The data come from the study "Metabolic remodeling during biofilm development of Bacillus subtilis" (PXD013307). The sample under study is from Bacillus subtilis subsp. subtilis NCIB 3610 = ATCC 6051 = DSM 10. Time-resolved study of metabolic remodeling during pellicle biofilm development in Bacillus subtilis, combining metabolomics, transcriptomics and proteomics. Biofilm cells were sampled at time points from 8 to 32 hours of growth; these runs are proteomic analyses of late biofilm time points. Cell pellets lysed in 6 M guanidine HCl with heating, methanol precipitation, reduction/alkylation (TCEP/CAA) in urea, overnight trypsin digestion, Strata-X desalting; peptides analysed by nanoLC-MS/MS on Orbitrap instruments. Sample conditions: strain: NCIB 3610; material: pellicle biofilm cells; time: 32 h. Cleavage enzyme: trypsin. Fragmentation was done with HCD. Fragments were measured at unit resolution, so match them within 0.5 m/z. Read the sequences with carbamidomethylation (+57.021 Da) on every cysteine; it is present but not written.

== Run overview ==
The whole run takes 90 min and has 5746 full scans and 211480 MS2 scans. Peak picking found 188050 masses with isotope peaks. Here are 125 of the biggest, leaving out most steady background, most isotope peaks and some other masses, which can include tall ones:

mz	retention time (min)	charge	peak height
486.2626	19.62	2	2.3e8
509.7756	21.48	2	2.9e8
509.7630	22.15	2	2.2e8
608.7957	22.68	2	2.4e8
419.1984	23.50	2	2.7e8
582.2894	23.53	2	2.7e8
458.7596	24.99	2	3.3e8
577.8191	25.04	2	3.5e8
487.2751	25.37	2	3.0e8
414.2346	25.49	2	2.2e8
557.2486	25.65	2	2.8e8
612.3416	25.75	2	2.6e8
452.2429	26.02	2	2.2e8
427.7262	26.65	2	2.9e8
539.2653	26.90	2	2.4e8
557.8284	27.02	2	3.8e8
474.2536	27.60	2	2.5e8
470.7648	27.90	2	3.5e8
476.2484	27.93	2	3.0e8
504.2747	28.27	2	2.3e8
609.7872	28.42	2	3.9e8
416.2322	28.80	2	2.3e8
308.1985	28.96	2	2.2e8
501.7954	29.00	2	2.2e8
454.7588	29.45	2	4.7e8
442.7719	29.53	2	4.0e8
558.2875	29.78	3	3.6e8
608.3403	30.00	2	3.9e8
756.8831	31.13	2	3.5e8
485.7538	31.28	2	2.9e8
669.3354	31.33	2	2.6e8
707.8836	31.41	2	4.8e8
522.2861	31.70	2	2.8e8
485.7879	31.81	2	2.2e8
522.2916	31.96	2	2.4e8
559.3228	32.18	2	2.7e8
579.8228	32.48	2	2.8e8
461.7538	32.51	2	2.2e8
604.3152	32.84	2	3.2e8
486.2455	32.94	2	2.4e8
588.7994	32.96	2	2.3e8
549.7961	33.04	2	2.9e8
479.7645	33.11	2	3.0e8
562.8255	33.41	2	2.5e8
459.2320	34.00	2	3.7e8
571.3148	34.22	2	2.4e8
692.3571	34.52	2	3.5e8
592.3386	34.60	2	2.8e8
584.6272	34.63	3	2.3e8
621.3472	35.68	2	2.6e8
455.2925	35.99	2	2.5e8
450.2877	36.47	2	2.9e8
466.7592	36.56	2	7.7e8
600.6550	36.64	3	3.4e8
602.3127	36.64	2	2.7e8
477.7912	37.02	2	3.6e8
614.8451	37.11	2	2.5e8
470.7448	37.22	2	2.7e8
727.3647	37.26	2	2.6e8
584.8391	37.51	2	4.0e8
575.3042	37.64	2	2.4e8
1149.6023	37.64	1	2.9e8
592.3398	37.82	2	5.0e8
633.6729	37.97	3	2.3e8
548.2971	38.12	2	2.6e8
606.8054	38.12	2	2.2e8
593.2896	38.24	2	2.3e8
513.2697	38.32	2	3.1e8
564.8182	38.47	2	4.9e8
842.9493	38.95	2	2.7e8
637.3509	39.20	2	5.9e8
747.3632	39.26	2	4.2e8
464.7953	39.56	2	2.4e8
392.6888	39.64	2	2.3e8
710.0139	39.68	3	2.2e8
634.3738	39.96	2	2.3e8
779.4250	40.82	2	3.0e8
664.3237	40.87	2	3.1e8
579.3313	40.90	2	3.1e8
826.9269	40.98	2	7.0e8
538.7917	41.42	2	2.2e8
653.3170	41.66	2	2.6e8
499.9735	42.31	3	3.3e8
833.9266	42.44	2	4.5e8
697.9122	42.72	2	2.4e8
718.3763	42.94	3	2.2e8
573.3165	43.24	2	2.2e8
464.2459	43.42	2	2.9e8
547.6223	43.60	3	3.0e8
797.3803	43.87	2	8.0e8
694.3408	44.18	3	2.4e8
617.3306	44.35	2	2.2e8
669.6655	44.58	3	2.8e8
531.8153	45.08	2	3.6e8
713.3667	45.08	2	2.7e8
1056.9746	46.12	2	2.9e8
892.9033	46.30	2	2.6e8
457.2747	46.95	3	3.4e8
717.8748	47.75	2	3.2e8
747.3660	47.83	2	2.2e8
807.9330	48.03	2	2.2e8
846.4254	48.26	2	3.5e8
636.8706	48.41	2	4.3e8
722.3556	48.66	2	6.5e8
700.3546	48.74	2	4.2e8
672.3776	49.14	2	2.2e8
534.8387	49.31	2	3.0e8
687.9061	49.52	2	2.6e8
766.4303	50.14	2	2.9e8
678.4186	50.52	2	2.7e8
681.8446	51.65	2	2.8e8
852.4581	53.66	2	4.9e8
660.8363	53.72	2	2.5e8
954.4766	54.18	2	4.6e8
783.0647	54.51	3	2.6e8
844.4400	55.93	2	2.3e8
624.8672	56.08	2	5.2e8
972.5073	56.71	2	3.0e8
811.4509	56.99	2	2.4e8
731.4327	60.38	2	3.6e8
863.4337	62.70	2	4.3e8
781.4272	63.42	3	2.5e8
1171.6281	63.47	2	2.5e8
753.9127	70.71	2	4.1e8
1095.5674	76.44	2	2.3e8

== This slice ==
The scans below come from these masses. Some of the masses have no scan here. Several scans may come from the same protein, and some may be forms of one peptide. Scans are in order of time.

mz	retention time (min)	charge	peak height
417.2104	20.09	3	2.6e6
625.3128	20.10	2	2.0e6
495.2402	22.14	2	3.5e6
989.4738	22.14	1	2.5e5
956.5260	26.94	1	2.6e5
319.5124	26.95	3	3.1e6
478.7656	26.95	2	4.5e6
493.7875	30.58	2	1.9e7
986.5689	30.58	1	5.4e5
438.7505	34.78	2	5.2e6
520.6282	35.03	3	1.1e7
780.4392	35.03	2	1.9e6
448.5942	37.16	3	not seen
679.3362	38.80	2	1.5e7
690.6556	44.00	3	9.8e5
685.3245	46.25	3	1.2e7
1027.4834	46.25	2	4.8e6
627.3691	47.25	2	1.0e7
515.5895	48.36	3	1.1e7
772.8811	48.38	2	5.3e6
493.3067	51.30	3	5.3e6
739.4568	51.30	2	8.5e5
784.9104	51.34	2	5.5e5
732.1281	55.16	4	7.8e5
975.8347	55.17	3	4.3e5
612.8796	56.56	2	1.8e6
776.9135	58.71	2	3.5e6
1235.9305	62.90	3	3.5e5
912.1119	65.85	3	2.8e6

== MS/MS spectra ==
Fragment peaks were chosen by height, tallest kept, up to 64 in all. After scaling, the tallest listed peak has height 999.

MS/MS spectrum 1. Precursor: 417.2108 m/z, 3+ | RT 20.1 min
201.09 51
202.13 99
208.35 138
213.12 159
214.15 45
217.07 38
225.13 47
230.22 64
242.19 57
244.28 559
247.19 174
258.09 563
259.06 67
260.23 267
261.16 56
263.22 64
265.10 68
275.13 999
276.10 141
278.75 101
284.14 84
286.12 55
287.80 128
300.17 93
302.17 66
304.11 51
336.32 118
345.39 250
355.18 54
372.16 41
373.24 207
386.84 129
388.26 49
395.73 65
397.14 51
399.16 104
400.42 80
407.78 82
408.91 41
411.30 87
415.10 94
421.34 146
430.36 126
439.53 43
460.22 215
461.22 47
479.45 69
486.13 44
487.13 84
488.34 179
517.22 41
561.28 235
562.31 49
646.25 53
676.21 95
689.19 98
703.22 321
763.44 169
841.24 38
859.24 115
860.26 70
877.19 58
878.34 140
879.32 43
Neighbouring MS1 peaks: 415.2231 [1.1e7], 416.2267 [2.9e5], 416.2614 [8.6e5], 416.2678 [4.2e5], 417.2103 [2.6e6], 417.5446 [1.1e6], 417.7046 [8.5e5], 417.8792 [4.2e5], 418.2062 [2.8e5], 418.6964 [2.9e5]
Ion assignments:
* 260.23 = y2+ +LK
* 373.24 = y3+ +L
* 460.22 = y4+ +S
* 561.28 = y5+ +T
* 676.21 = y6+ +D
* 763.44 = y7+ +S
* 878.34 = y8+ +D
* 488.34 = y9++ +P
* 275.13 = b2+ +HH
* 372.16 = b3+ +P
* 487.13 = b4+ +D
* 244.28 = b4++
* 287.80 = b5++ +S
* 689.19 = b6+ +D
* 345.39 = b6++
* 395.73 = b7++ +T
* 877.19 = b8+ +S
* 242.19 = y2-H2O+
* 278.75 = b5-H2O++
* 336.32 = b6-H2O++
* 386.84 = b7-H2O++
* 430.36 = b8-H2O++
* 247.19 = a2+
* 411.30 = prec-H2O+++
* 461.22 = y4+ M+1
* 562.31 = y5+ M+1
* 879.32 = y8+ M+1
Sequence: HHPDSDTSLLK (firm)
Source protein: ATP-dependent dethiobiotin synthetase BioD (bioD, P53558)

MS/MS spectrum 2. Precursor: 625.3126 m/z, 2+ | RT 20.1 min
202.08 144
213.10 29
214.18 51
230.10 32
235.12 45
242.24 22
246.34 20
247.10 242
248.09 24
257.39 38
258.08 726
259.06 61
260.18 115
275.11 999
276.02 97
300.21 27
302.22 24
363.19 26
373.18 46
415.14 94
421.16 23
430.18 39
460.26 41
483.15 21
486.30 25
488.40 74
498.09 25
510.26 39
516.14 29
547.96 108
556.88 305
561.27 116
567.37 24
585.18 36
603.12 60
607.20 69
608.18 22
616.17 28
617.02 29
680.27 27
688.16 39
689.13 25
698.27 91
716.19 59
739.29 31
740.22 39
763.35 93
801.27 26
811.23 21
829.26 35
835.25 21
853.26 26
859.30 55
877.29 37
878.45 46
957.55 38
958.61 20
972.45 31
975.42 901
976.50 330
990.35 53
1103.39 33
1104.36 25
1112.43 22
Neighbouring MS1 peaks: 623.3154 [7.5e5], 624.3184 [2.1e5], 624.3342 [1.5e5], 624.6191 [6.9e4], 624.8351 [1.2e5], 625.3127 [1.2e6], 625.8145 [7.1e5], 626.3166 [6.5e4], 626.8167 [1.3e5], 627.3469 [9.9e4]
The same neutral mass as scan 1, at another charge and at about the same time. Shared peaks include scan 1's b2+, b8+, y2+, y3+, y4+, y5+, y7+ and y8+.
Ion assignments:
* 260.18 = y2+ +LK
* 373.18 = y3+ +L
* 460.26 = y4+ +S
* 561.27 = y5+ +T
* 763.35 = y7+ +SD
* 878.45 = y8+ +D
* 975.42 = y9+ +P
* 1112.43 = y10+ +H
* 556.88 = y10++
* 275.11 = b2+ +HH
* 877.29 = b8+
* 990.35 = b9+ +L
* 1103.39 = b10+ +L
* 547.96 = y10-H2O++
* 859.30 = b8-H2O+
* 972.45 = b9-H2O+
* 247.10 = a2+
* 976.50 = y9+ M+1
* 1104.36 = b10+ M+1
Sequence: HHPDSDTSLLK (firm)
Source protein: ATP-dependent dethiobiotin synthetase BioD (bioD, P53558)

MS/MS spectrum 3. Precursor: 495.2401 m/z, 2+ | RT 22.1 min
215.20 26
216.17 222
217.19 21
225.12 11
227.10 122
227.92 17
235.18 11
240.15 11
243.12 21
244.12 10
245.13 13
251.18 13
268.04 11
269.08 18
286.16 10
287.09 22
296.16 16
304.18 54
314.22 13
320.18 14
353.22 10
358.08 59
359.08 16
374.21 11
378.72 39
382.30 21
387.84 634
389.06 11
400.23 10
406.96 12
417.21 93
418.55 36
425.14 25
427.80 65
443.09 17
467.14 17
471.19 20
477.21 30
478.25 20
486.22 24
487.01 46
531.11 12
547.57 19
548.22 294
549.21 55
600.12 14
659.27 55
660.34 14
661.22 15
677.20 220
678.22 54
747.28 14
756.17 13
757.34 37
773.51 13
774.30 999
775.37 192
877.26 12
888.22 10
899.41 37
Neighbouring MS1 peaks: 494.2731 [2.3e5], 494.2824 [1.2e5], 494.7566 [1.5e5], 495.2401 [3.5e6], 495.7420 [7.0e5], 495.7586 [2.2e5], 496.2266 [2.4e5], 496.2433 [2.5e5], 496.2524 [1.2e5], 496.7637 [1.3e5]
Ion assignments:
* 304.18 = y2+ +ER
* 417.21 = y3+ +I
* 548.22 = y4+ +M
* 677.20 = y5+ +E
* 774.30 = y6+ +P
* 387.84 = y6++
* 216.17 = b2+ +TN
* 287.09 = y2-NH3+
* 659.27 = y5-H2O+
* 757.34 = y6-NH3+
* 425.14 = b4-NH3+
* 486.22 = prec-H2O++
* 549.21 = y4+ M+1
* 660.34 = y5-H2O+ M+1
* 678.22 = y5+ M+1
* 775.37 = y6+ M+1
Sequence: TNPEMIER (firm)
Source protein: ATP-dependent dethiobiotin synthetase BioD (bioD, P53558)

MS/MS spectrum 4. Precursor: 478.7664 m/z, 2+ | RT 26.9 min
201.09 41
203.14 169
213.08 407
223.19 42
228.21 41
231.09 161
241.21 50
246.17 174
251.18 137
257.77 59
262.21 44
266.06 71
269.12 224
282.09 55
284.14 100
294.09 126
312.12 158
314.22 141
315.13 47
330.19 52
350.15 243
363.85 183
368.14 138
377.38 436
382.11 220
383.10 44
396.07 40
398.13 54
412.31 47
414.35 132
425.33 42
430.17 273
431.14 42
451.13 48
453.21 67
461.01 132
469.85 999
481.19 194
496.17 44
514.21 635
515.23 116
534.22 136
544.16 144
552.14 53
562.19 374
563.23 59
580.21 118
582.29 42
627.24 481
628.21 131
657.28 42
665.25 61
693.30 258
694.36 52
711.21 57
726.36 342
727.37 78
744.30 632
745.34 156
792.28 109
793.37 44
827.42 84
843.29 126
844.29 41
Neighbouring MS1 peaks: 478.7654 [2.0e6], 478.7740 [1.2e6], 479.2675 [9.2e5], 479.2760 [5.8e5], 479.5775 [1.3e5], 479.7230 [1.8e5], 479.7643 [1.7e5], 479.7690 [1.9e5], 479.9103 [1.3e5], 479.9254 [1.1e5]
Ion assignments:
* 246.17 = y2+ +VK
* 377.38 = y3+ +M
* 514.21 = y4+ +H
* 257.77 = y4++
* 627.24 = y5+ +L
* 314.22 = y5++
* 726.36 = y6+ +V
* 363.85 = y6++
* 827.42 = y7+ +T
* 414.35 = y7++
* 231.09 = b2+ +ET
* 330.19 = b3+ +V
* 580.21 = b5+ +LH
* 711.21 = b6+ +M
* 228.21 = y2-H2O+
* 213.08 = b2-H2O+
* 312.12 = b3-H2O+
* 425.33 = b4-H2O+
* 562.19 = b5-H2O+
* 693.30 = b6-H2O+
* 792.28 = b7-H2O+
* 203.14 = a2+
* 469.85 = prec-H2O++
* 515.23 = y4+ M+1
* 563.23 = b5-H2O+ M+1
* 628.21 = y5+ M+1
* 694.36 = b6-H2O+ M+1
* 727.37 = y6+ M+1
* 793.37 = b7-H2O+ M+1
Sequence: ETVLHMVK (firm)
Source protein: ATP-dependent dethiobiotin synthetase BioD (bioD, P53558)

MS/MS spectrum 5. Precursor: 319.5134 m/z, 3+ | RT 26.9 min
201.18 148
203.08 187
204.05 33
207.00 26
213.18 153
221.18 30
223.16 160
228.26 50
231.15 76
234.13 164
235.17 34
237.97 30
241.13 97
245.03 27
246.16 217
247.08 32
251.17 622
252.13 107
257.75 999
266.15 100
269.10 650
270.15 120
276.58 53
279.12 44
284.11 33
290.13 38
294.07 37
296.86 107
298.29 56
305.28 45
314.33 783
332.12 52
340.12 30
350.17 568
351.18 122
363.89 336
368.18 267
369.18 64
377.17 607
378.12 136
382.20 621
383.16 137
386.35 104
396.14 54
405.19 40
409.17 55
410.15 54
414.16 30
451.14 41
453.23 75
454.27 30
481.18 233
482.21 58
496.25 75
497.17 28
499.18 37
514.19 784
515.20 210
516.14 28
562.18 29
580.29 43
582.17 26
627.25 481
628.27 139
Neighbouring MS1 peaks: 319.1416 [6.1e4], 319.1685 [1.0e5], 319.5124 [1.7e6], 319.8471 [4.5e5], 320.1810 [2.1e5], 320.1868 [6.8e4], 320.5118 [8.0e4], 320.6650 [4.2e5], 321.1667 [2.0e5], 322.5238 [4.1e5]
The same neutral mass as scan 4, at another charge and at about the same time. Recurring here: that scan's b5+, y2+, y3+, y4+, y4++, y5+, y5++ and y6++.
Ion assignments:
* 246.16 = y2+ +VK
* 377.17 = y3+ +M
* 514.19 = y4+ +H
* 257.75 = y4++
* 627.25 = y5+ +L
* 314.33 = y5++
* 363.89 = y6++ +V
* 231.15 = b2+ +ET
* 580.29 = b5+ +VLH
* 203.08 = a2+
* 213.18 = b4-H2O++ or b2-H2O+
* 378.12 = y3+ M+1
* 515.20 = y4+ M+1
* 628.27 = y5+ M+1
Sequence: ETVLHMVK (firm)
Source protein: ATP-dependent dethiobiotin synthetase BioD (bioD, P53558)

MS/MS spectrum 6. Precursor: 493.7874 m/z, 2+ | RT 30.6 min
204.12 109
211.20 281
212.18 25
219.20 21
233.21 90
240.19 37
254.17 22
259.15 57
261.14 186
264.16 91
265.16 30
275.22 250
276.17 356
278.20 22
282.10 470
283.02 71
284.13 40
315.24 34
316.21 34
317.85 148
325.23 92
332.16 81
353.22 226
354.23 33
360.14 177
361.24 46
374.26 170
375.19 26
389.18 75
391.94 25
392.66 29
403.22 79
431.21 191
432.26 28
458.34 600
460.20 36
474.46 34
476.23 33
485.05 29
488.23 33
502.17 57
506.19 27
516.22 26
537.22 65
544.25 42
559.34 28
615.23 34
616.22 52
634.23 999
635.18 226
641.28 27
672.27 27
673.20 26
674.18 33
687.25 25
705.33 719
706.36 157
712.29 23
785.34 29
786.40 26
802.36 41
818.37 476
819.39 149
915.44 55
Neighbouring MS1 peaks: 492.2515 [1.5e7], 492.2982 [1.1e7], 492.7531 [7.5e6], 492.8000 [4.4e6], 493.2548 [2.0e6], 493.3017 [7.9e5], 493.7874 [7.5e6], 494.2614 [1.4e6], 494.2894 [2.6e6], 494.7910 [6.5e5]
Ion assignments:
* 204.12 = y2+ +GK
* 275.22 = y3+ +A
* 374.26 = y4+ +V
* 537.22 = y5+ +Y
* 634.23 = y6+ +P
* 317.85 = y6++
* 705.33 = y7+ +A
* 818.37 = y8+ +L
* 915.44 = y9+ +P
* 458.34 = y9++
* 282.10 = b3+ +APL
* 353.22 = b4+ +A
* 712.29 = b7+ +PYV
* 264.16 = b3-H2O+
* 254.17 = a3+
* 325.23 = a4+
* 354.23 = b4+ M+1
* 375.19 = y4+ M+1
* 635.18 = y6+ M+1
* 706.36 = y7+ M+1
* 819.39 = y8+ M+1
Sequence: APLAPYVAGK (firm)
Source protein: ATP-dependent dethiobiotin synthetase BioD (bioD, P53558)

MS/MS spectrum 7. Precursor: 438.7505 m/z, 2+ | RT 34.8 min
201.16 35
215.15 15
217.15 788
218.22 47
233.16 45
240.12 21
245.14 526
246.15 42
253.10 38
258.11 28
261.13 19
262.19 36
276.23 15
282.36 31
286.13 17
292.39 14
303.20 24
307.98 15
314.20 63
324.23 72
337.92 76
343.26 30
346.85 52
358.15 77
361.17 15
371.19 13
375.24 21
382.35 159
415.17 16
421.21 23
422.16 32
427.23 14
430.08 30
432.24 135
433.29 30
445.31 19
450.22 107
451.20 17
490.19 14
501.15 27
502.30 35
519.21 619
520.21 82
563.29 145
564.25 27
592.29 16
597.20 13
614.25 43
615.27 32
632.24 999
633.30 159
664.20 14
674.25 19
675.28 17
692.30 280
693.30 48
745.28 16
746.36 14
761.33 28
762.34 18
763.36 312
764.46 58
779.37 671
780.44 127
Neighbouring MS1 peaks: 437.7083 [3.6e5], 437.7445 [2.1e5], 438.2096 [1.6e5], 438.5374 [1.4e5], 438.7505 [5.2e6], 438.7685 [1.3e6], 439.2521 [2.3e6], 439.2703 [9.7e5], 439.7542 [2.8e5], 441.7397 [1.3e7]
Ion assignments:
* 262.19 = y2+ +SR
* 375.24 = y3+ +I
* 432.24 = y4+ +G
* 519.21 = y5+ +S
* 632.24 = y6+ +L
* 779.37 = y7+ +F
* 245.14 = b2+ +PF
* 501.15 = y5-H2O+
* 614.25 = y6-H2O+
* 761.33 = y7-H2O+
* 217.15 = a2+
* 433.29 = y4+ M+1
* 520.21 = y5+ M+1
* 633.30 = y6+ M+1
* 780.44 = y7+ M+1
Sequence: PFLSGISR (firm)
Source protein: ATP-dependent dethiobiotin synthetase BioD (bioD, P53558)

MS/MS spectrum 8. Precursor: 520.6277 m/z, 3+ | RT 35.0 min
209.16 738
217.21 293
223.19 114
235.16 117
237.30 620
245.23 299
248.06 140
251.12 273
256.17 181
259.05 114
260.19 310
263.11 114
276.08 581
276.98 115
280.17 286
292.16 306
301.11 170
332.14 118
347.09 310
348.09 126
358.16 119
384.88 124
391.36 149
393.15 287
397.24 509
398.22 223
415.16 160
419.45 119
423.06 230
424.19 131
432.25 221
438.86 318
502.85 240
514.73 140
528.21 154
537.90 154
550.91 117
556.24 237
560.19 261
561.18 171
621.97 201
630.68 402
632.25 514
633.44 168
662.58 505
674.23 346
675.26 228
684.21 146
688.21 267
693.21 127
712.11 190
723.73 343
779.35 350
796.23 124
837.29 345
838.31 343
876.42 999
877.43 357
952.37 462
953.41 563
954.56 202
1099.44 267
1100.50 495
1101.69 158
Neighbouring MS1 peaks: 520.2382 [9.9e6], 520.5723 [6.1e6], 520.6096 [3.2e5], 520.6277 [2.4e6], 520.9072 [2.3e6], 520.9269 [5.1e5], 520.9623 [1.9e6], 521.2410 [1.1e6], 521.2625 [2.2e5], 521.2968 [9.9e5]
Compared with scan 7, this peptide measures about 683.37 Da heavier. Recurring here: scan 7's y4+, y6+ and y7+.
Ion assignments:
* 432.25 = y4+
* 260.19 = y5++ +S
* 632.25 = y6+ +L
* 779.35 = y7+ +F
* 876.42 = y8+ +P
* 438.86 = y8++
* 502.85 = y9++ +K
* 423.06 = y11+++ +VY
* 662.58 = y12++ +G
* 712.11 = y13++ +V
* 393.15 = b4+
* 556.24 = b5+ +Y
* 391.36 = b7++ +KP
* 693.21 = b13++
* 358.16 = y3-NH3+
* 415.16 = y4-NH3+
* 276.08 = b3-H2O+
* 209.16 = a2+
* 528.21 = a5+
* 684.21 = b6+ or b13-H2O++
* 514.73 = prec-H2O+++
* 633.44 = y6+ M+1
* 877.43 = y8+ M+1
Sequence: HVGVYKPFLSGISR (firm)
Source protein: ATP-dependent dethiobiotin synthetase BioD (bioD, P53558)

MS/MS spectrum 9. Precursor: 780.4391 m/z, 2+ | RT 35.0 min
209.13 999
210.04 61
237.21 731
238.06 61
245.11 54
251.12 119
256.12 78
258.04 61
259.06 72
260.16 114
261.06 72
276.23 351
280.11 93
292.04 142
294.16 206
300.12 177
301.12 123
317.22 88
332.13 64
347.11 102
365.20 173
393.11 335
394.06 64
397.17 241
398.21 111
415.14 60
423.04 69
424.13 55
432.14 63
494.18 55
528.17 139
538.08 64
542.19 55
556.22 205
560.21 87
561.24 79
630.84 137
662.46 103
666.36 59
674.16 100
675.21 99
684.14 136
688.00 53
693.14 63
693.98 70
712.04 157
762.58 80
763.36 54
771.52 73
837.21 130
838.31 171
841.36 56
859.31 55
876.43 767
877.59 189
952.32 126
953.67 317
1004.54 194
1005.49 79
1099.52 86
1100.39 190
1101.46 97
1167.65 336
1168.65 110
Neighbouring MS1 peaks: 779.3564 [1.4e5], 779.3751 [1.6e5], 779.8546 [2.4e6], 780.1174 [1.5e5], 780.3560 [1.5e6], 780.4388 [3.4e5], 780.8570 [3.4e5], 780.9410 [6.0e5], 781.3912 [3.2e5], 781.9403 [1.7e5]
Same neutral mass as scan 8, at another charge and at about the same time. Recurring here: that scan's b4+, b5+, y4+, y8+, y12++ and y13++.
Ion assignments:
* 432.14 = y4+
* 876.43 = y8+
* 1004.54 = y9+ +K
* 1167.65 = y10+ +Y
* 662.46 = y12++ +GV
* 712.04 = y13++ +V
* 237.21 = b2+ +HV
* 294.16 = b3+ +G
* 393.11 = b4+ +V
* 556.22 = b5+ +Y
* 245.11 = y2-NH3+
* 415.14 = y4-NH3+
* 276.23 = b3-H2O+
* 666.36 = b6-H2O+
* 209.13 = a2+
* 365.20 = a4+
* 528.17 = a5+
* 771.52 = prec-H2O++
* 394.06 = b4+ M+1
* 877.59 = y8+ M+1
* 1005.49 = y9+ M+1
* 1168.65 = y10+ M+1
Sequence: HVGVYKPFLSGISR (firm)
Source protein: ATP-dependent dethiobiotin synthetase BioD (bioD, P53558)

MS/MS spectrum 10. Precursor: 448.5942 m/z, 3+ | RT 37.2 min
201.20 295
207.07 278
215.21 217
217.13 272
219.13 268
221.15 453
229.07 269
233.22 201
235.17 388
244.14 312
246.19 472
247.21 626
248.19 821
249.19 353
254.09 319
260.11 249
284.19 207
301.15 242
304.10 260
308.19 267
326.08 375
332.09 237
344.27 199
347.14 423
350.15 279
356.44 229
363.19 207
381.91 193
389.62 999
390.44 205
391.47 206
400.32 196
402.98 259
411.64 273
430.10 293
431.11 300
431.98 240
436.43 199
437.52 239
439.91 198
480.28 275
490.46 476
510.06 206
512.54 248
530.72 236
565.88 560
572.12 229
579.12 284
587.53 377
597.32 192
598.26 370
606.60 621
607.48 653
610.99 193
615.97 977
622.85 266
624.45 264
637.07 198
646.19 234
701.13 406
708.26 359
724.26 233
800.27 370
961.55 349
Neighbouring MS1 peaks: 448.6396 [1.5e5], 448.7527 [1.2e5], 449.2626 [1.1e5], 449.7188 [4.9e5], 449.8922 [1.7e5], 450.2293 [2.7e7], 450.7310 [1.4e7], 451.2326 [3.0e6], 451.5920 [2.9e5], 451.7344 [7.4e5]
Ion assignments:
* 246.19 = y2+ +VK
* 347.14 = y3+ +T
* 607.48 = y5+ +FL
* 708.26 = y6+ +T
* 480.28 = y8++ +NH
* 587.53 = y10++ +TI
* 615.97 = y11++ +G
* 229.07 = y2-NH3+
* 254.09 = b3-H2O+
* 244.14 = a3+
Sequence: LGTINHTFLTVK (firm)
Source protein: ATP-dependent dethiobiotin synthetase BioD (bioD, P53558)

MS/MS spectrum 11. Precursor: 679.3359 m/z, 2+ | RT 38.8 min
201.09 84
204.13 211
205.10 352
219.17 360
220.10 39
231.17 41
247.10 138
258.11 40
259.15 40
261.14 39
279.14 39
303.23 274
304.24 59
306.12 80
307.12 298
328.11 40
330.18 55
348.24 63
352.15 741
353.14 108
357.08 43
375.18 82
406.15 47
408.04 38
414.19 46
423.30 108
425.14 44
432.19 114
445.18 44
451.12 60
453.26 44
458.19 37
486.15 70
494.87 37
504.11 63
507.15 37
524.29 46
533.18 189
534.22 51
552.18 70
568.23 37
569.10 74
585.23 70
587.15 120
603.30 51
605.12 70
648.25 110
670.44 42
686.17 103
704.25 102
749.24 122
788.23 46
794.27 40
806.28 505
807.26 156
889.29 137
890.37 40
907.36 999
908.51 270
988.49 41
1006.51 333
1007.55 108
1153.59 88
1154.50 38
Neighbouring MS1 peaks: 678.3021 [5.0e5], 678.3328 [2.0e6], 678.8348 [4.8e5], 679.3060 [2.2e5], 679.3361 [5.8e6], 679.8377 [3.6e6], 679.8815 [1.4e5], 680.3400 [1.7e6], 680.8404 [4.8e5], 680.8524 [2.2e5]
Ion assignments:
* 204.13 = y2+ +GK
* 303.23 = y3+ +V
* 432.19 = y4+ +E
* 533.18 = y5+ +T
* 648.25 = y6+ +D
* 749.24 = y7+ +T
* 375.18 = y7++
* 806.28 = y8+ +G
* 907.36 = y9+ +T
* 1006.51 = y10+ +V
* 1153.59 = y11+ +F
* 205.10 = b2+ +GF
* 352.15 = b3+ +F
* 451.12 = b4+ +V
* 552.18 = b5+ +T
* 1154.50 = b11+
* 414.19 = y4-H2O+
* 988.49 = y10-H2O+
* 423.30 = a4+
* 524.29 = a5+
* 670.44 = prec-H2O++
* 353.14 = b3+ M+1
* 807.26 = y8+ M+1
* 908.51 = y9+ M+1
* 1007.55 = y10+ M+1
Sequence: GFFVTGTDTEVGK (firm)
Source protein: ATP-dependent dethiobiotin synthetase BioD (bioD, P53558)

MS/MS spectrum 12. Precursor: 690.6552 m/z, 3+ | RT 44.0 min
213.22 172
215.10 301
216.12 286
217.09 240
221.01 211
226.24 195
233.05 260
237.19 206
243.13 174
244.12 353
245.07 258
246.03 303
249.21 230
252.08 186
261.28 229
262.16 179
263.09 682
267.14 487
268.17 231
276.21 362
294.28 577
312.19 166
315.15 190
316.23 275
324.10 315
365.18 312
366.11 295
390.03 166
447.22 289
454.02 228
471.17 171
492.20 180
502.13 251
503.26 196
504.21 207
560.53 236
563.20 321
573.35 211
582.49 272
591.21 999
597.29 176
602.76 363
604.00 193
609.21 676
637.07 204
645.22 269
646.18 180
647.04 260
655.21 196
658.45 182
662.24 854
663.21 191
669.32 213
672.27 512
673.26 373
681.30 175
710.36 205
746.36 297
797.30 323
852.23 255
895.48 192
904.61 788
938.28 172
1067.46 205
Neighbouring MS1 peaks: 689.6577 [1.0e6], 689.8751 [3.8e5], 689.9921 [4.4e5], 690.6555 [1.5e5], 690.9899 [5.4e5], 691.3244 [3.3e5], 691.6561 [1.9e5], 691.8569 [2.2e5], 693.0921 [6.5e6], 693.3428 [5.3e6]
Ion assignments:
* 294.28 = y2+ +FK
* 365.18 = y3+ +A
* 609.21 = y5+ +PF
* 710.36 = y6+ +T
* 1067.46 = y9+ +EDI
* 602.76 = y10++ +H
* 746.36 = y13++ +SLS
* 797.30 = y14++ +T
* 904.61 = y16++ +SQ
* 263.09 = b2+ +DM[+15.9949]
* 502.13 = b9++
* 276.21 = y2-H2O+
* 591.21 = y5-H2O+
Sequence: DM[+15.9949]SQTSLSHEDITPFAFK (tentative); alternatively DM[+15.9949]SQTSISHEDITPFAFK (tentative)
Source protein: ATP-dependent dethiobiotin synthetase BioD (bioD, P53558)

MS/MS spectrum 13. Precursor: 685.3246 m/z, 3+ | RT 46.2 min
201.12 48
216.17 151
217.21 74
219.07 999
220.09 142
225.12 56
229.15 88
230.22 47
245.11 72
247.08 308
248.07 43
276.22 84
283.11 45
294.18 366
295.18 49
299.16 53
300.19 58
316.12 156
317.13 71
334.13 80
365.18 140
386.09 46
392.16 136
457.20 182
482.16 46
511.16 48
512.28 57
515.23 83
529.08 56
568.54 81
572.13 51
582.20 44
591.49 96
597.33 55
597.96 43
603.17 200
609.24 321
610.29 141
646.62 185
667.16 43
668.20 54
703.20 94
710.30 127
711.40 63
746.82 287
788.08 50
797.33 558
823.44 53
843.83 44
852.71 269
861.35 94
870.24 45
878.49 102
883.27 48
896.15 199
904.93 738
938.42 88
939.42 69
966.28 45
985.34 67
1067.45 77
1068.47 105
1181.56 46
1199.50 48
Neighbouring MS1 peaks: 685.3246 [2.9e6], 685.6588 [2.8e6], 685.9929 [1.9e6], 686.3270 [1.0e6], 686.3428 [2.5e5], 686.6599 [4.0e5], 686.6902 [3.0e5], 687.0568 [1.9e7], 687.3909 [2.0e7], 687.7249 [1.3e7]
Ion assignments:
* 294.18 = y2+ +FK
* 365.18 = y3+ +A
* 512.28 = y4+ +F
* 609.24 = y5+ +P
* 710.30 = y6+ +T
* 823.44 = y7+ +I
* 938.42 = y8+ +D
* 1067.45 = y9+ +E
* 646.62 = y11++ +SH
* 703.20 = y12++ +L
* 746.82 = y13++ +S
* 797.33 = y14++ +T
* 861.35 = y15++ +Q
* 904.93 = y16++ +S
* 247.08 = b2+ +DM
* 334.13 = b3+ +S
* 316.12 = b3-H2O+
* 219.07 = a2+
* 603.17 = y10++ or y16+++
* 610.29 = y5+ M+1
* 711.40 = y6+ M+1
Sequence: DMSQTSLSHEDITPFAFK (tentative); alternatively DMSQTSISHEDITPFAFK (tentative)
Source protein: ATP-dependent dethiobiotin synthetase BioD (bioD, P53558)

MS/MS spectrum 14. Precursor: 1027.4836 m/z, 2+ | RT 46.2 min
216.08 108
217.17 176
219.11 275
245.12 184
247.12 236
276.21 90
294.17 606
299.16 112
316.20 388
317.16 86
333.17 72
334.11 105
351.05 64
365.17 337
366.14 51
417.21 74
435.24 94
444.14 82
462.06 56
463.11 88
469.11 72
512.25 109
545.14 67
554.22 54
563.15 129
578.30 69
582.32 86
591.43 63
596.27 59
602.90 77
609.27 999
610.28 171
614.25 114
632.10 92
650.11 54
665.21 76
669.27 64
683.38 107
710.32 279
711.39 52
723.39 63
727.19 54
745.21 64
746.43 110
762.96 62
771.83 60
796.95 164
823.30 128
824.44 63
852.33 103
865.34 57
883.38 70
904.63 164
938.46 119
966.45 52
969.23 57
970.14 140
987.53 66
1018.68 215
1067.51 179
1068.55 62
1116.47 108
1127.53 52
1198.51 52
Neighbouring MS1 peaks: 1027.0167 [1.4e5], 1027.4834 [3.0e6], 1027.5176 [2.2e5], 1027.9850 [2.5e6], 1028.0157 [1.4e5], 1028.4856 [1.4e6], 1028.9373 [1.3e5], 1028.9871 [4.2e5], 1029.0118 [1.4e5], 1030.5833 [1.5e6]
Ion assignments:
* 294.17 = y2+ +FK
* 365.17 = y3+ +A
* 512.25 = y4+ +F
* 609.27 = y5+ +P
* 710.32 = y6+ +T
* 823.30 = y7+ +I
* 938.46 = y8+ +D
* 1067.51 = y9+ +E
* 602.90 = y10++ +H
* 746.43 = y13++ +SLS
* 796.95 = y14++ +T
* 904.63 = y16++ +SQ
* 970.14 = y17++ +M
* 247.12 = b2+ +DM
* 334.11 = b3+ +S
* 462.06 = b4+ +Q
* 563.15 = b5+ +T
* 650.11 = b6+ +S
* 1116.47 = b10+
* 771.83 = b14++
* 276.21 = y2-H2O+
* 316.20 = b3-H2O+
* 444.14 = b4-H2O+
* 545.14 = b5-H2O+
* 632.10 = b6-H2O+
* 745.21 = b7-H2O+
* 219.11 = a2+
* 1018.68 = prec-H2O++
* 366.14 = y3+ M+1
* 610.28 = y5+ M+1
* 711.39 = y6+ M+1
* 824.44 = y7+ M+1
* 1068.55 = y9+ M+1
Sequence: DMSQTSLSHEDITPFAFK (tentative); alternatively DMSQTSISHEDITPFAFK (tentative)
Source protein: ATP-dependent dethiobiotin synthetase BioD (bioD, P53558)

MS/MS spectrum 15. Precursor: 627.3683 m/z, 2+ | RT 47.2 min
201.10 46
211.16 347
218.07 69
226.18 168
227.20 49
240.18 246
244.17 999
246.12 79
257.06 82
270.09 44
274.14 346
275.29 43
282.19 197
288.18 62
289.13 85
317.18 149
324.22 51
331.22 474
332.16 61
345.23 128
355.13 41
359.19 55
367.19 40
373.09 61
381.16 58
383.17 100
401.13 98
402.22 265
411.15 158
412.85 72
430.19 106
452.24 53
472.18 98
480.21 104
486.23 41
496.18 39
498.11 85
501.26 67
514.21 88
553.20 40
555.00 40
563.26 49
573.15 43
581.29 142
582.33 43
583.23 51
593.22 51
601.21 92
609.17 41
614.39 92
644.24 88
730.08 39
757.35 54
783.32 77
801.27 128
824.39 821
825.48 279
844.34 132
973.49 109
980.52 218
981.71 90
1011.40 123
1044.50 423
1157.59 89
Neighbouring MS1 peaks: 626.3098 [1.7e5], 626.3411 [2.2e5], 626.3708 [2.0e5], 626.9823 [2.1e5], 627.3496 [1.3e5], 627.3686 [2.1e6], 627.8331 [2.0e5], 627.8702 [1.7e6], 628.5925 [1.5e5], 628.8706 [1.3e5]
Ion assignments:
* 244.17 = y2+ +PK
* 345.23 = y3+ +T
* 501.26 = y5+ +GV
* 614.39 = y6+ +L
* 824.39 = y8+ +PI
* 412.85 = y8++
* 980.52 = y10+ +GV
* 274.14 = b2+ +LC
* 331.22 = b3+ +G
* 430.19 = b4+ +V
* 226.18 = y2-H2O+
* 257.06 = b2-NH3+
* 246.12 = a2+
* 402.22 = a4+
* 825.48 = y8+ M+1
* 981.71 = y10+ M+1
Sequence: LCGVPILGVTPK (firm)
Source protein: ATP-dependent dethiobiotin synthetase BioD (bioD, P53558)

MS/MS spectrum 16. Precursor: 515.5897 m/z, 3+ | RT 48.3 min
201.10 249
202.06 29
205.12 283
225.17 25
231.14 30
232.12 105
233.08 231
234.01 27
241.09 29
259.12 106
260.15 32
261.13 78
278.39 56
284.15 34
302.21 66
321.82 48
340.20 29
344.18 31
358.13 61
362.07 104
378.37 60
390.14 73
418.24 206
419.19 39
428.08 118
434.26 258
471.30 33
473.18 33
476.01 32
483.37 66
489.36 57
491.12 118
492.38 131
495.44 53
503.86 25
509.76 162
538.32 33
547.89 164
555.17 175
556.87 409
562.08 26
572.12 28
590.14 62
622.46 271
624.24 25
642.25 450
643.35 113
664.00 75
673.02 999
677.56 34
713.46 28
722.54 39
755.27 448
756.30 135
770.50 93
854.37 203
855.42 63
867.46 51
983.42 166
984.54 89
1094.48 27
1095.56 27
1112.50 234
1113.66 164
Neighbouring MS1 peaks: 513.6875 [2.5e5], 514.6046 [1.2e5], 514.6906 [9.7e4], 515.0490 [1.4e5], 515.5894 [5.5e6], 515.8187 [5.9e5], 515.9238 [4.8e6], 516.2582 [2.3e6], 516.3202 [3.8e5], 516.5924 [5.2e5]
Ion assignments:
* 232.12 = y2+ +GR
* 418.24 = y3+ +W
* 555.17 = y4+ +H
* 642.25 = y5+ +S
* 755.27 = y6+ +L
* 378.37 = y6++
* 854.37 = y7+ +V
* 428.08 = y7++
* 983.42 = y8+ +E
* 492.38 = y8++
* 1112.50 = y9+ +E
* 556.87 = y9++
* 622.46 = y10++ +M
* 673.02 = y11++ +T
* 722.54 = y12++ +V
* 201.10 = b2+ +TV
* 302.21 = b3+ +T
* 562.08 = b5+ +ME
* 624.24 = y5-H2O+
* 1094.48 = y9-H2O+
* 547.89 = y9-H2O++
* 284.15 = b3-H2O+
* 509.76 = prec-H2O+++
* 419.19 = y3+ M+1
* 643.35 = y5+ M+1
* 756.30 = y6+ M+1
* 855.42 = y7+ M+1
* 984.54 = y8+ M+1
* 1113.66 = y9+ M+1
Sequence: TVTMEEVLSHWGR (firm)
Source protein: ATP-dependent dethiobiotin synthetase BioD (bioD, P53558)

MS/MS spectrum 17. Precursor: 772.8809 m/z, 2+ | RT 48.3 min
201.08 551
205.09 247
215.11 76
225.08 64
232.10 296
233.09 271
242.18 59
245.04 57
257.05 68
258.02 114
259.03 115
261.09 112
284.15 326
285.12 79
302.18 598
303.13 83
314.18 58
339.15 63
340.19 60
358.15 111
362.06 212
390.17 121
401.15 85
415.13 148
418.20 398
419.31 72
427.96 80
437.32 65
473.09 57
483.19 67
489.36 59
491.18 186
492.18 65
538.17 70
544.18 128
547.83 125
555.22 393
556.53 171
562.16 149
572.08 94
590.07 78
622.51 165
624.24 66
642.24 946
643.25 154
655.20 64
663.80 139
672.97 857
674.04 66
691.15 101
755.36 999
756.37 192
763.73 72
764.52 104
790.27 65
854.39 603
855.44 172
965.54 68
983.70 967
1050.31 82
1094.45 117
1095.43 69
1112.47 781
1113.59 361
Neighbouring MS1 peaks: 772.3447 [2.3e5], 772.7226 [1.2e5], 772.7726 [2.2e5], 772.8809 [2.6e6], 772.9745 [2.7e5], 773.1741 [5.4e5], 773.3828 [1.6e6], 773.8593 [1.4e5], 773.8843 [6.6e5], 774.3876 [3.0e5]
The same neutral mass as scan 16, in a different charge state and at about the same time. The peaks in common include that scan's y3+, y4+, y5+, y6+, y7+, y9+, y10++ and y11++.
Ion assignments:
* 232.10 = y2+ +GR
* 418.20 = y3+ +W
* 555.22 = y4+ +H
* 642.24 = y5+ +S
* 755.36 = y6+ +L
* 854.39 = y7+ +V
* 1112.47 = y9+ +EE
* 622.51 = y10++ +M
* 672.97 = y11++ +T
* 201.08 = b2+ +TV
* 302.18 = b3+ +T
* 562.16 = b5+ +ME
* 691.15 = b6+ +E
* 790.27 = b7+ +V
* 215.11 = y2-NH3+
* 401.15 = y3-NH3+
* 538.17 = y4-NH3+
* 624.24 = y5-H2O+
* 965.54 = y8-H2O+
* 483.19 = y8-H2O++
* 1094.45 = y9-H2O+
* 547.83 = y9-H2O++
* 663.80 = y11-H2O++
* 284.15 = b3-H2O+
* 415.13 = b4-H2O+
* 544.18 = b5-H2O+
* 419.31 = y3+ M+1
* 643.25 = y5+ M+1
* 756.37 = y6+ M+1
* 855.44 = y7+ M+1
* 1113.59 = y9+ M+1
Sequence: TVTMEEVLSHWGR (firm)
Source protein: ATP-dependent dethiobiotin synthetase BioD (bioD, P53558)

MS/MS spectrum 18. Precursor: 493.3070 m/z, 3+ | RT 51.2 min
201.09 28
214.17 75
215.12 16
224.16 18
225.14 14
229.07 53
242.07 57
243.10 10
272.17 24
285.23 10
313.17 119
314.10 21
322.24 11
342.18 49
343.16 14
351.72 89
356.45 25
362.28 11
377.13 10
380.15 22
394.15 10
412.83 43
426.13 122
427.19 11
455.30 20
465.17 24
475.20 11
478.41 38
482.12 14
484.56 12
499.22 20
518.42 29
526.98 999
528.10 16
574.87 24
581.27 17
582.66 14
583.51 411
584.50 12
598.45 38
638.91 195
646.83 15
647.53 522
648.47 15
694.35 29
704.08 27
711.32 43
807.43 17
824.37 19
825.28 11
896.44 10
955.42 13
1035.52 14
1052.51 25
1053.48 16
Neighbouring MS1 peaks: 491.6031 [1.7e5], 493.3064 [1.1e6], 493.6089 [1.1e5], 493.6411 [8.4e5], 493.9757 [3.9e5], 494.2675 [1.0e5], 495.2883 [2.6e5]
Ion assignments:
* 272.17 = y2+ +PR
* 598.45 = y5+ +VAR
* 711.32 = y6+ +I
* 356.45 = y6++
* 412.83 = y7++ +I
* 478.41 = y8++ +M
* 1052.51 = y9+ +P
* 526.98 = y9++
* 351.72 = y9+++
* 583.51 = y10++ +L
* 647.53 = y11++ +Q
* 704.08 = y12++ +L
* 313.17 = b3+ +ALQ
* 426.13 = b4+ +L
* 694.35 = y6-NH3+
* 638.91 = y11-NH3++
* 427.19 = b4+ M+1
* 1053.48 = y9+ M+1
Sequence: ALQLPMIIVARPR (firm)
Source protein: ATP-dependent dethiobiotin synthetase BioD (bioD, P53558)

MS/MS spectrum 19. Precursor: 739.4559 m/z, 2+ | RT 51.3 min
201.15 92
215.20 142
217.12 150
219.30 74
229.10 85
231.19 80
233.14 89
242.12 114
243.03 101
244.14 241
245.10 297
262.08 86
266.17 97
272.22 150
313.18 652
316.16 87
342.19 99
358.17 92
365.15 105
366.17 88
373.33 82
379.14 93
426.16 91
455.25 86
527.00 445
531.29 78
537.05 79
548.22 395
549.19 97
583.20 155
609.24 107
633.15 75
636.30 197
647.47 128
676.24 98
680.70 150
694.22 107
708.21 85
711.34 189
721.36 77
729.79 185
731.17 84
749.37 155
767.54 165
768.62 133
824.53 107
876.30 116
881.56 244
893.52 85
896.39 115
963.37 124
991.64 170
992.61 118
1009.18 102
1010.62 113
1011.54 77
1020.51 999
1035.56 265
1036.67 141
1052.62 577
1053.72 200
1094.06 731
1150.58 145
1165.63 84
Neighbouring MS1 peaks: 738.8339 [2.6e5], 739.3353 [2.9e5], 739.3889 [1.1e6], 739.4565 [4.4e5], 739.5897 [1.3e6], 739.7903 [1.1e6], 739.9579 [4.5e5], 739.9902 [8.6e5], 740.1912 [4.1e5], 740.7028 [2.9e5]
The same neutral mass as scan 18, at another charge and at about the same time. Recurring here: that scan's b3+, b4+, y2+, y6+, y9+, y9++ and y11++.
Ion assignments:
* 272.22 = y2+ +PR
* 711.34 = y6+
* 824.53 = y7+ +I
* 1052.62 = y9+ +PM
* 527.00 = y9++
* 1165.63 = y10+ +L
* 647.47 = y11++ +Q
* 313.18 = b3+ +ALQ
* 426.16 = b4+ +L
* 767.54 = b7+ +PMI
* 1035.56 = y9-NH3+
* 636.30 = b6-H2O+
* 749.37 = b7-H2O+
* 1036.67 = y9-NH3+ M+1
* 1053.72 = y9+ M+1
Sequence: ALQLPMIIVARPR (firm)
Source protein: ATP-dependent dethiobiotin synthetase BioD (bioD, P53558)

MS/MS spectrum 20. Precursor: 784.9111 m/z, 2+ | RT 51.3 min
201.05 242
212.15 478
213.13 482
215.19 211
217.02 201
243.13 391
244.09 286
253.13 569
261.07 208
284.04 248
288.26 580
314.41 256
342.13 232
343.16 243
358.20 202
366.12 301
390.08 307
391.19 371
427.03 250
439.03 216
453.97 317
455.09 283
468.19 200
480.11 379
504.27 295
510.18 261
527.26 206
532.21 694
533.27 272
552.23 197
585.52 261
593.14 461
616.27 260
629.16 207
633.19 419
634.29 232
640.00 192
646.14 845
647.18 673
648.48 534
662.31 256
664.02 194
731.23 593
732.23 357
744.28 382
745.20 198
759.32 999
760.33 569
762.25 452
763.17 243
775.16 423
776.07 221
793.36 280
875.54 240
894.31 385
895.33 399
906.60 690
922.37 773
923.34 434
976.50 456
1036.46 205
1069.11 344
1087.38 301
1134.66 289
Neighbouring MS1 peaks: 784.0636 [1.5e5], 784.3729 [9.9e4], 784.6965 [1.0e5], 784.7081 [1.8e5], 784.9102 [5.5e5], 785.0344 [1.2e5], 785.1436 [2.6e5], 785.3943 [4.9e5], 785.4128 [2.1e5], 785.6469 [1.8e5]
Ion assignments:
* 976.50 = y9+
* 253.13 = b2+ +DH
* 366.12 = b3+ +I
* 480.11 = b4+ +N
* 593.14 = b5+ +L
* 793.36 = b7+ +SL
* 906.60 = b8+ +L
* 453.97 = b8++
* 527.26 = b9++ +M[+15.9949]
* 648.48 = b11++ +NQ
* 662.31 = b6-H2O+
* 1036.46 = b9-NH3+
Sequence: DHINLSLLM[+15.9949]NQVGV (firm)
Source protein: ATP-dependent dethiobiotin synthetase BioD (bioD, P53558)

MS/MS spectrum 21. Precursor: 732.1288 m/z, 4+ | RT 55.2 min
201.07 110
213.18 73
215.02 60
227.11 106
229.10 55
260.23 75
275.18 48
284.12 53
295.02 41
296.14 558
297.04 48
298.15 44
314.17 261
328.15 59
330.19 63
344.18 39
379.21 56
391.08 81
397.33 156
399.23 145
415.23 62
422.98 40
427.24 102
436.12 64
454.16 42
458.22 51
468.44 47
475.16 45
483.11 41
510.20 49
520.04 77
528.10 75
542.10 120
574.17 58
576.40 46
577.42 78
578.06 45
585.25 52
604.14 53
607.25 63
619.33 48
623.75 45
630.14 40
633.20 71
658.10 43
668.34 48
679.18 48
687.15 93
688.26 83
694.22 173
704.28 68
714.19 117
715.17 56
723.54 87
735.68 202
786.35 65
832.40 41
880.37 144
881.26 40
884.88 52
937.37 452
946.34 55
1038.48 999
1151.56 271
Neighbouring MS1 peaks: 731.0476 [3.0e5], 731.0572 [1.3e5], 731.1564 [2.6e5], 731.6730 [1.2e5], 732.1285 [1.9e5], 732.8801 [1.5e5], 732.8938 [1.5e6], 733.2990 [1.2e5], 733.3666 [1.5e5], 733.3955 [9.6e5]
Ion assignments:
* 260.23 = y2+ +IK
* 735.68 = y13++
* 714.19 = y21+++
* 427.24 = b3+ +HEC
* 574.17 = b4+ +F
* 786.35 = b6+ +IV
* 399.23 = a3+
* 687.15 = y12++ or b5+
Sequence: HECFIVEGAGGISVPLGEDYLVSHVIK (good)
Source protein: ATP-dependent dethiobiotin synthetase BioD (bioD, P53558)

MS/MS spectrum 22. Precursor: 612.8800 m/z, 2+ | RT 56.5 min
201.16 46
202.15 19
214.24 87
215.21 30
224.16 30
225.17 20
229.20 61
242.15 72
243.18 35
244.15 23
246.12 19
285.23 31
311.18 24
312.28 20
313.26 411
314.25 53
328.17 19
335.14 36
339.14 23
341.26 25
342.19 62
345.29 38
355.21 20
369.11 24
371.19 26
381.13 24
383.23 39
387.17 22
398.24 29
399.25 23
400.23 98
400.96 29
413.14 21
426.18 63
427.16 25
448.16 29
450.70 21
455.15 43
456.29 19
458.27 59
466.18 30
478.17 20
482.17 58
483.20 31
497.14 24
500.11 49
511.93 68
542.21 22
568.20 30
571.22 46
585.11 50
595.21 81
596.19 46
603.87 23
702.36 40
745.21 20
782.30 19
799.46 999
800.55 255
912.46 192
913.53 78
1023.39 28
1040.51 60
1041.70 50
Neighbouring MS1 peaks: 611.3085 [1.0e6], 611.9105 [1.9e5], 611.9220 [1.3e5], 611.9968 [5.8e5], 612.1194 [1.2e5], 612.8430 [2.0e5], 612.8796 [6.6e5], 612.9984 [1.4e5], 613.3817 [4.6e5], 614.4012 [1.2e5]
Compared with scan 19, the neutral mass is about 253.15 Da lighter. Recurring here: that scan's b3+ and b4+. Moved by the same mass, divided by the ion's charge: that scan's y6+ to 458.27 (y4+ here), y9+ to 799.46 (y7+ here), y9++ to 400.23 (y7++ here), y10+ to 912.46 (y8+ here).
Ion assignments:
* 246.12 = y2+ +AR
* 345.29 = y3+ +V
* 458.27 = y4+ +I
* 702.36 = y6+ +MI
* 799.46 = y7+ +P
* 400.23 = y7++
* 912.46 = y8+ +L
* 1040.51 = y9+ +Q
* 313.26 = b3+ +ALQ
* 426.18 = b4+ +L
* 328.17 = y3-NH3+
* 398.24 = a4+
* 427.16 = b4+ M+1
* 800.55 = y7+ M+1
* 913.53 = y8+ M+1
* 1041.70 = y9+ M+1
Sequence: ALQLPMIIVAR (firm)
Source protein: ATP-dependent dethiobiotin synthetase BioD (bioD, P53558)

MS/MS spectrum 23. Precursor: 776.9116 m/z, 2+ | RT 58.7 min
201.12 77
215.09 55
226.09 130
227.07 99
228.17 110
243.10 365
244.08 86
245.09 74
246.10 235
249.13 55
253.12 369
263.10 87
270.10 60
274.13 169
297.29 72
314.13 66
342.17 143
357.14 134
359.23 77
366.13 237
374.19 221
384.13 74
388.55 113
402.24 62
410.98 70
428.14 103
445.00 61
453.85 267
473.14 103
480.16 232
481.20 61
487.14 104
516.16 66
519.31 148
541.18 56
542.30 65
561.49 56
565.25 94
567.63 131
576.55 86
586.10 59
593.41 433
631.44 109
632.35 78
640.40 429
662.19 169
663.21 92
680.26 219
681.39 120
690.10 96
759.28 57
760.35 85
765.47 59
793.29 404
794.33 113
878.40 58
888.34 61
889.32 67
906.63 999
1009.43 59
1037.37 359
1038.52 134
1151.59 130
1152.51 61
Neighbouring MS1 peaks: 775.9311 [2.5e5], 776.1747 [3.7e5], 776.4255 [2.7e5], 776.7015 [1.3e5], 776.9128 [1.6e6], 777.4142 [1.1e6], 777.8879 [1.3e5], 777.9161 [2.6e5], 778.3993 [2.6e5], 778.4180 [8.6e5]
Compared with scan 20, the neutral mass is about 16.00 Da lighter. Recurring here: scan 20's b2+, b3+, b4+, b5+, b7+, b8+ and b8++. Moved by the same mass, divided by the ion's charge: that scan's b9++ to 519.31, b11++ to 640.40.
Ion assignments:
* 274.13 = y3+ +VGV
* 402.24 = y4+ +Q
* 516.16 = y5+ +N
* 760.35 = y7+ +LM
* 253.12 = b2+ +DH
* 366.13 = b3+ +I
* 480.16 = b4+ +N
* 593.41 = b5+ +L
* 680.26 = b6+ +S
* 793.29 = b7+ +L
* 906.63 = b8+ +L
* 453.85 = b8++
* 1037.37 = b9+ +M
* 519.31 = b9++
* 1151.59 = b10+ +N
* 640.40 = b11++ +Q
* 690.10 = b12++ +V
* 384.13 = y4-H2O+
* 662.19 = b6-H2O+
* 888.34 = b8-H2O+
* 889.32 = b8-NH3+
* 565.25 = a5+
* 765.47 = a7+
* 878.40 = a8+
* 1009.43 = a9+
* 481.20 = b4+ M+1
* 681.39 = b6+ M+1
* 794.33 = b7+ M+1
* 1038.52 = b9+ M+1
* 1152.51 = b10+ M+1
Sequence: DHINLSLLMNQVGV (firm)
Source protein: ATP-dependent dethiobiotin synthetase BioD (bioD, P53558)

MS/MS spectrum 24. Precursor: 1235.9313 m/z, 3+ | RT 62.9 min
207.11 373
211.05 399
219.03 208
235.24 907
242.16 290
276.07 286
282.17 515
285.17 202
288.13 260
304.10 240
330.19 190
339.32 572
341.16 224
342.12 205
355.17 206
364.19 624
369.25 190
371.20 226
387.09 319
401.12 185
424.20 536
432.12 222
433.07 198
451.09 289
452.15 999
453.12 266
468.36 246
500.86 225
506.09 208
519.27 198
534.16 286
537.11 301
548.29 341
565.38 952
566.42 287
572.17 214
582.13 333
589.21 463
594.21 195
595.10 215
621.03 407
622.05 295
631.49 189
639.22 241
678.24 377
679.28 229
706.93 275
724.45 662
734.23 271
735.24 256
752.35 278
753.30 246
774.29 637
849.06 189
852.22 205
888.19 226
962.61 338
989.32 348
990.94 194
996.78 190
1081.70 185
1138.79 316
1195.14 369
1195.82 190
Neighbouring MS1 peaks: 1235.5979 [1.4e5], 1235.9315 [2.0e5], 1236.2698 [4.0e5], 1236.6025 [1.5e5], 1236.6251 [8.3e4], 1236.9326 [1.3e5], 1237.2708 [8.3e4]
Ion assignments:
* 304.10 = y2+ +ER
* 548.29 = y4+ +MI
* 339.32 = y5++ +E
* 774.29 = y6+ +P
* 888.19 = y7+ +N
* 989.32 = y8+ +T
* 996.78 = y17++
* 1081.70 = y19++ +GI
* 1138.79 = y20++ +N
* 1195.14 = y21++ +I
* 235.24 = b2+ +YA
* 364.19 = b3+ +E
* 451.09 = b4+ +S
* 582.13 = b5+ +M
* 639.22 = b6+ +G
* 752.35 = b7+ +L
* 962.61 = b9+ +PI
* 734.23 = b7-H2O+
* 207.11 = a2+
Sequence: YAESMGLPIAGIIINGISDSPDEDEKTNPEMIER with an M+1 precursor (good)
Source protein: ATP-dependent dethiobiotin synthetase BioD (bioD, P53558)

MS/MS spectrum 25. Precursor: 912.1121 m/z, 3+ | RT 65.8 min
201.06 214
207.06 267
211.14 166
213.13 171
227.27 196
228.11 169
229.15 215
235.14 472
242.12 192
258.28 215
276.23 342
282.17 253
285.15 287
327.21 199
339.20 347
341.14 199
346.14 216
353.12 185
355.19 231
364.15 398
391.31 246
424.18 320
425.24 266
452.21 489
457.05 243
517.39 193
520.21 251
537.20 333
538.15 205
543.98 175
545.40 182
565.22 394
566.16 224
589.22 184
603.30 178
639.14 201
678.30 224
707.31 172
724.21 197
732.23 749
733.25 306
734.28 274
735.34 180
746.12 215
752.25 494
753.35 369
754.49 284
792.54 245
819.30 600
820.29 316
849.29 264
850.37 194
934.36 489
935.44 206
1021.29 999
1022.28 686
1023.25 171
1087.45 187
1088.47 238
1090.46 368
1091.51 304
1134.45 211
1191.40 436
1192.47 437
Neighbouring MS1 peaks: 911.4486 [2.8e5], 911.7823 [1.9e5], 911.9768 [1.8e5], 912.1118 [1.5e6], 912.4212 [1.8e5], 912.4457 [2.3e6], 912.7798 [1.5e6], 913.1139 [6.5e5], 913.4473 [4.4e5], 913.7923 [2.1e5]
Ion assignments:
* 276.23 = y2+ +EK
* 520.21 = y4+ +ED
* 732.23 = y6+ +PD
* 819.30 = y7+ +S
* 934.36 = y8+ +D
* 1021.29 = y9+ +S
* 1134.45 = y10+ +I
* 1191.40 = y11+ +G
* 235.14 = b2+ +YA
* 364.15 = b3+ +E
* 639.14 = b6+ +SMG
* 752.25 = b7+ +L
* 849.29 = b8+ +P
* 517.39 = b10++ +IA
* 1090.46 = b11+ +G
* 346.14 = b3-H2O+
* 207.06 = a2+
* 733.25 = y6+ M+1
* 820.29 = y7+ M+1
* 935.44 = y8+ M+1
* 1022.28 = y9+ M+1
* 1091.51 = b11+ M+1
Sequence: YAESMGLPIAGIIINGISDSPDEDEK (firm)
Source protein: ATP-dependent dethiobiotin synthetase BioD (bioD, P53558)

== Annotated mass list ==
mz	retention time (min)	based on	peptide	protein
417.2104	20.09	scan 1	HHPDSDTSLLK	bioD
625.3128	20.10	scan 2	HHPDSDTSLLK	bioD
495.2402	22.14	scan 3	TNPEMIER	bioD
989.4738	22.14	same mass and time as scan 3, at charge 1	TNPEMIER	bioD
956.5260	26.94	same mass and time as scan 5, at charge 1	ETVLHMVK	bioD
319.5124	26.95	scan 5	ETVLHMVK	bioD
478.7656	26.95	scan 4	ETVLHMVK	bioD
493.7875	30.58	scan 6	APLAPYVAGK	bioD
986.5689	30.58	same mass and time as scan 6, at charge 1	APLAPYVAGK	bioD
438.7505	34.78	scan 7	PFLSGISR	bioD
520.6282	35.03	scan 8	HVGVYKPFLSGISR	bioD
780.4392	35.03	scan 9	HVGVYKPFLSGISR	bioD
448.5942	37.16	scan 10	LGTINHTFLTVK	bioD
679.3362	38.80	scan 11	GFFVTGTDTEVGK	bioD
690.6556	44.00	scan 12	DM[+15.9949]SQTSLSHEDITPFAFK (I or L uncertain)	bioD
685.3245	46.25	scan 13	DMSQTSLSHEDITPFAFK (I or L uncertain)	bioD
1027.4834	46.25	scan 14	DMSQTSLSHEDITPFAFK (I or L uncertain)	bioD
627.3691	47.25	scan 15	LCGVPILGVTPK	bioD
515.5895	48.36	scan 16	TVTMEEVLSHWGR	bioD
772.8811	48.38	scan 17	TVTMEEVLSHWGR	bioD
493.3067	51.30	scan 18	ALQLPMIIVARPR	bioD
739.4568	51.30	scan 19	ALQLPMIIVARPR	bioD
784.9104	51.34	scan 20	DHINLSLLM[+15.9949]NQVGV	bioD
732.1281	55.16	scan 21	HECFIVEGAGGISVPLGEDYLVSHVIK	bioD
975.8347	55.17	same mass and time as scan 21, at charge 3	HECFIVEGAGGISVPLGEDYLVSHVIK	bioD
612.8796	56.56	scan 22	ALQLPMIIVAR	bioD
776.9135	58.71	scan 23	DHINLSLLMNQVGV	bioD
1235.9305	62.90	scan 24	YAESMGLPIAGIIINGISDSPDEDEKTNPEMIER with an M+1 precursor	bioD
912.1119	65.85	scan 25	YAESMGLPIAGIIINGISDSPDEDEK	bioD

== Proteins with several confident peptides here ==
- Scans 1, 2, 3, 4, 5, 6, 7, 8, 9, 10, 11, 12, 13, 14, 15, 16, 17, 18, 19, 20, 21, 22, 23, 24 and 25: 17 peptides of ATP-dependent dethiobiotin synthetase BioD (bioD, P53558). These scans cover residues 3-15, 32-84, 89-101, 106-203 and 210-231 of its 231 residues.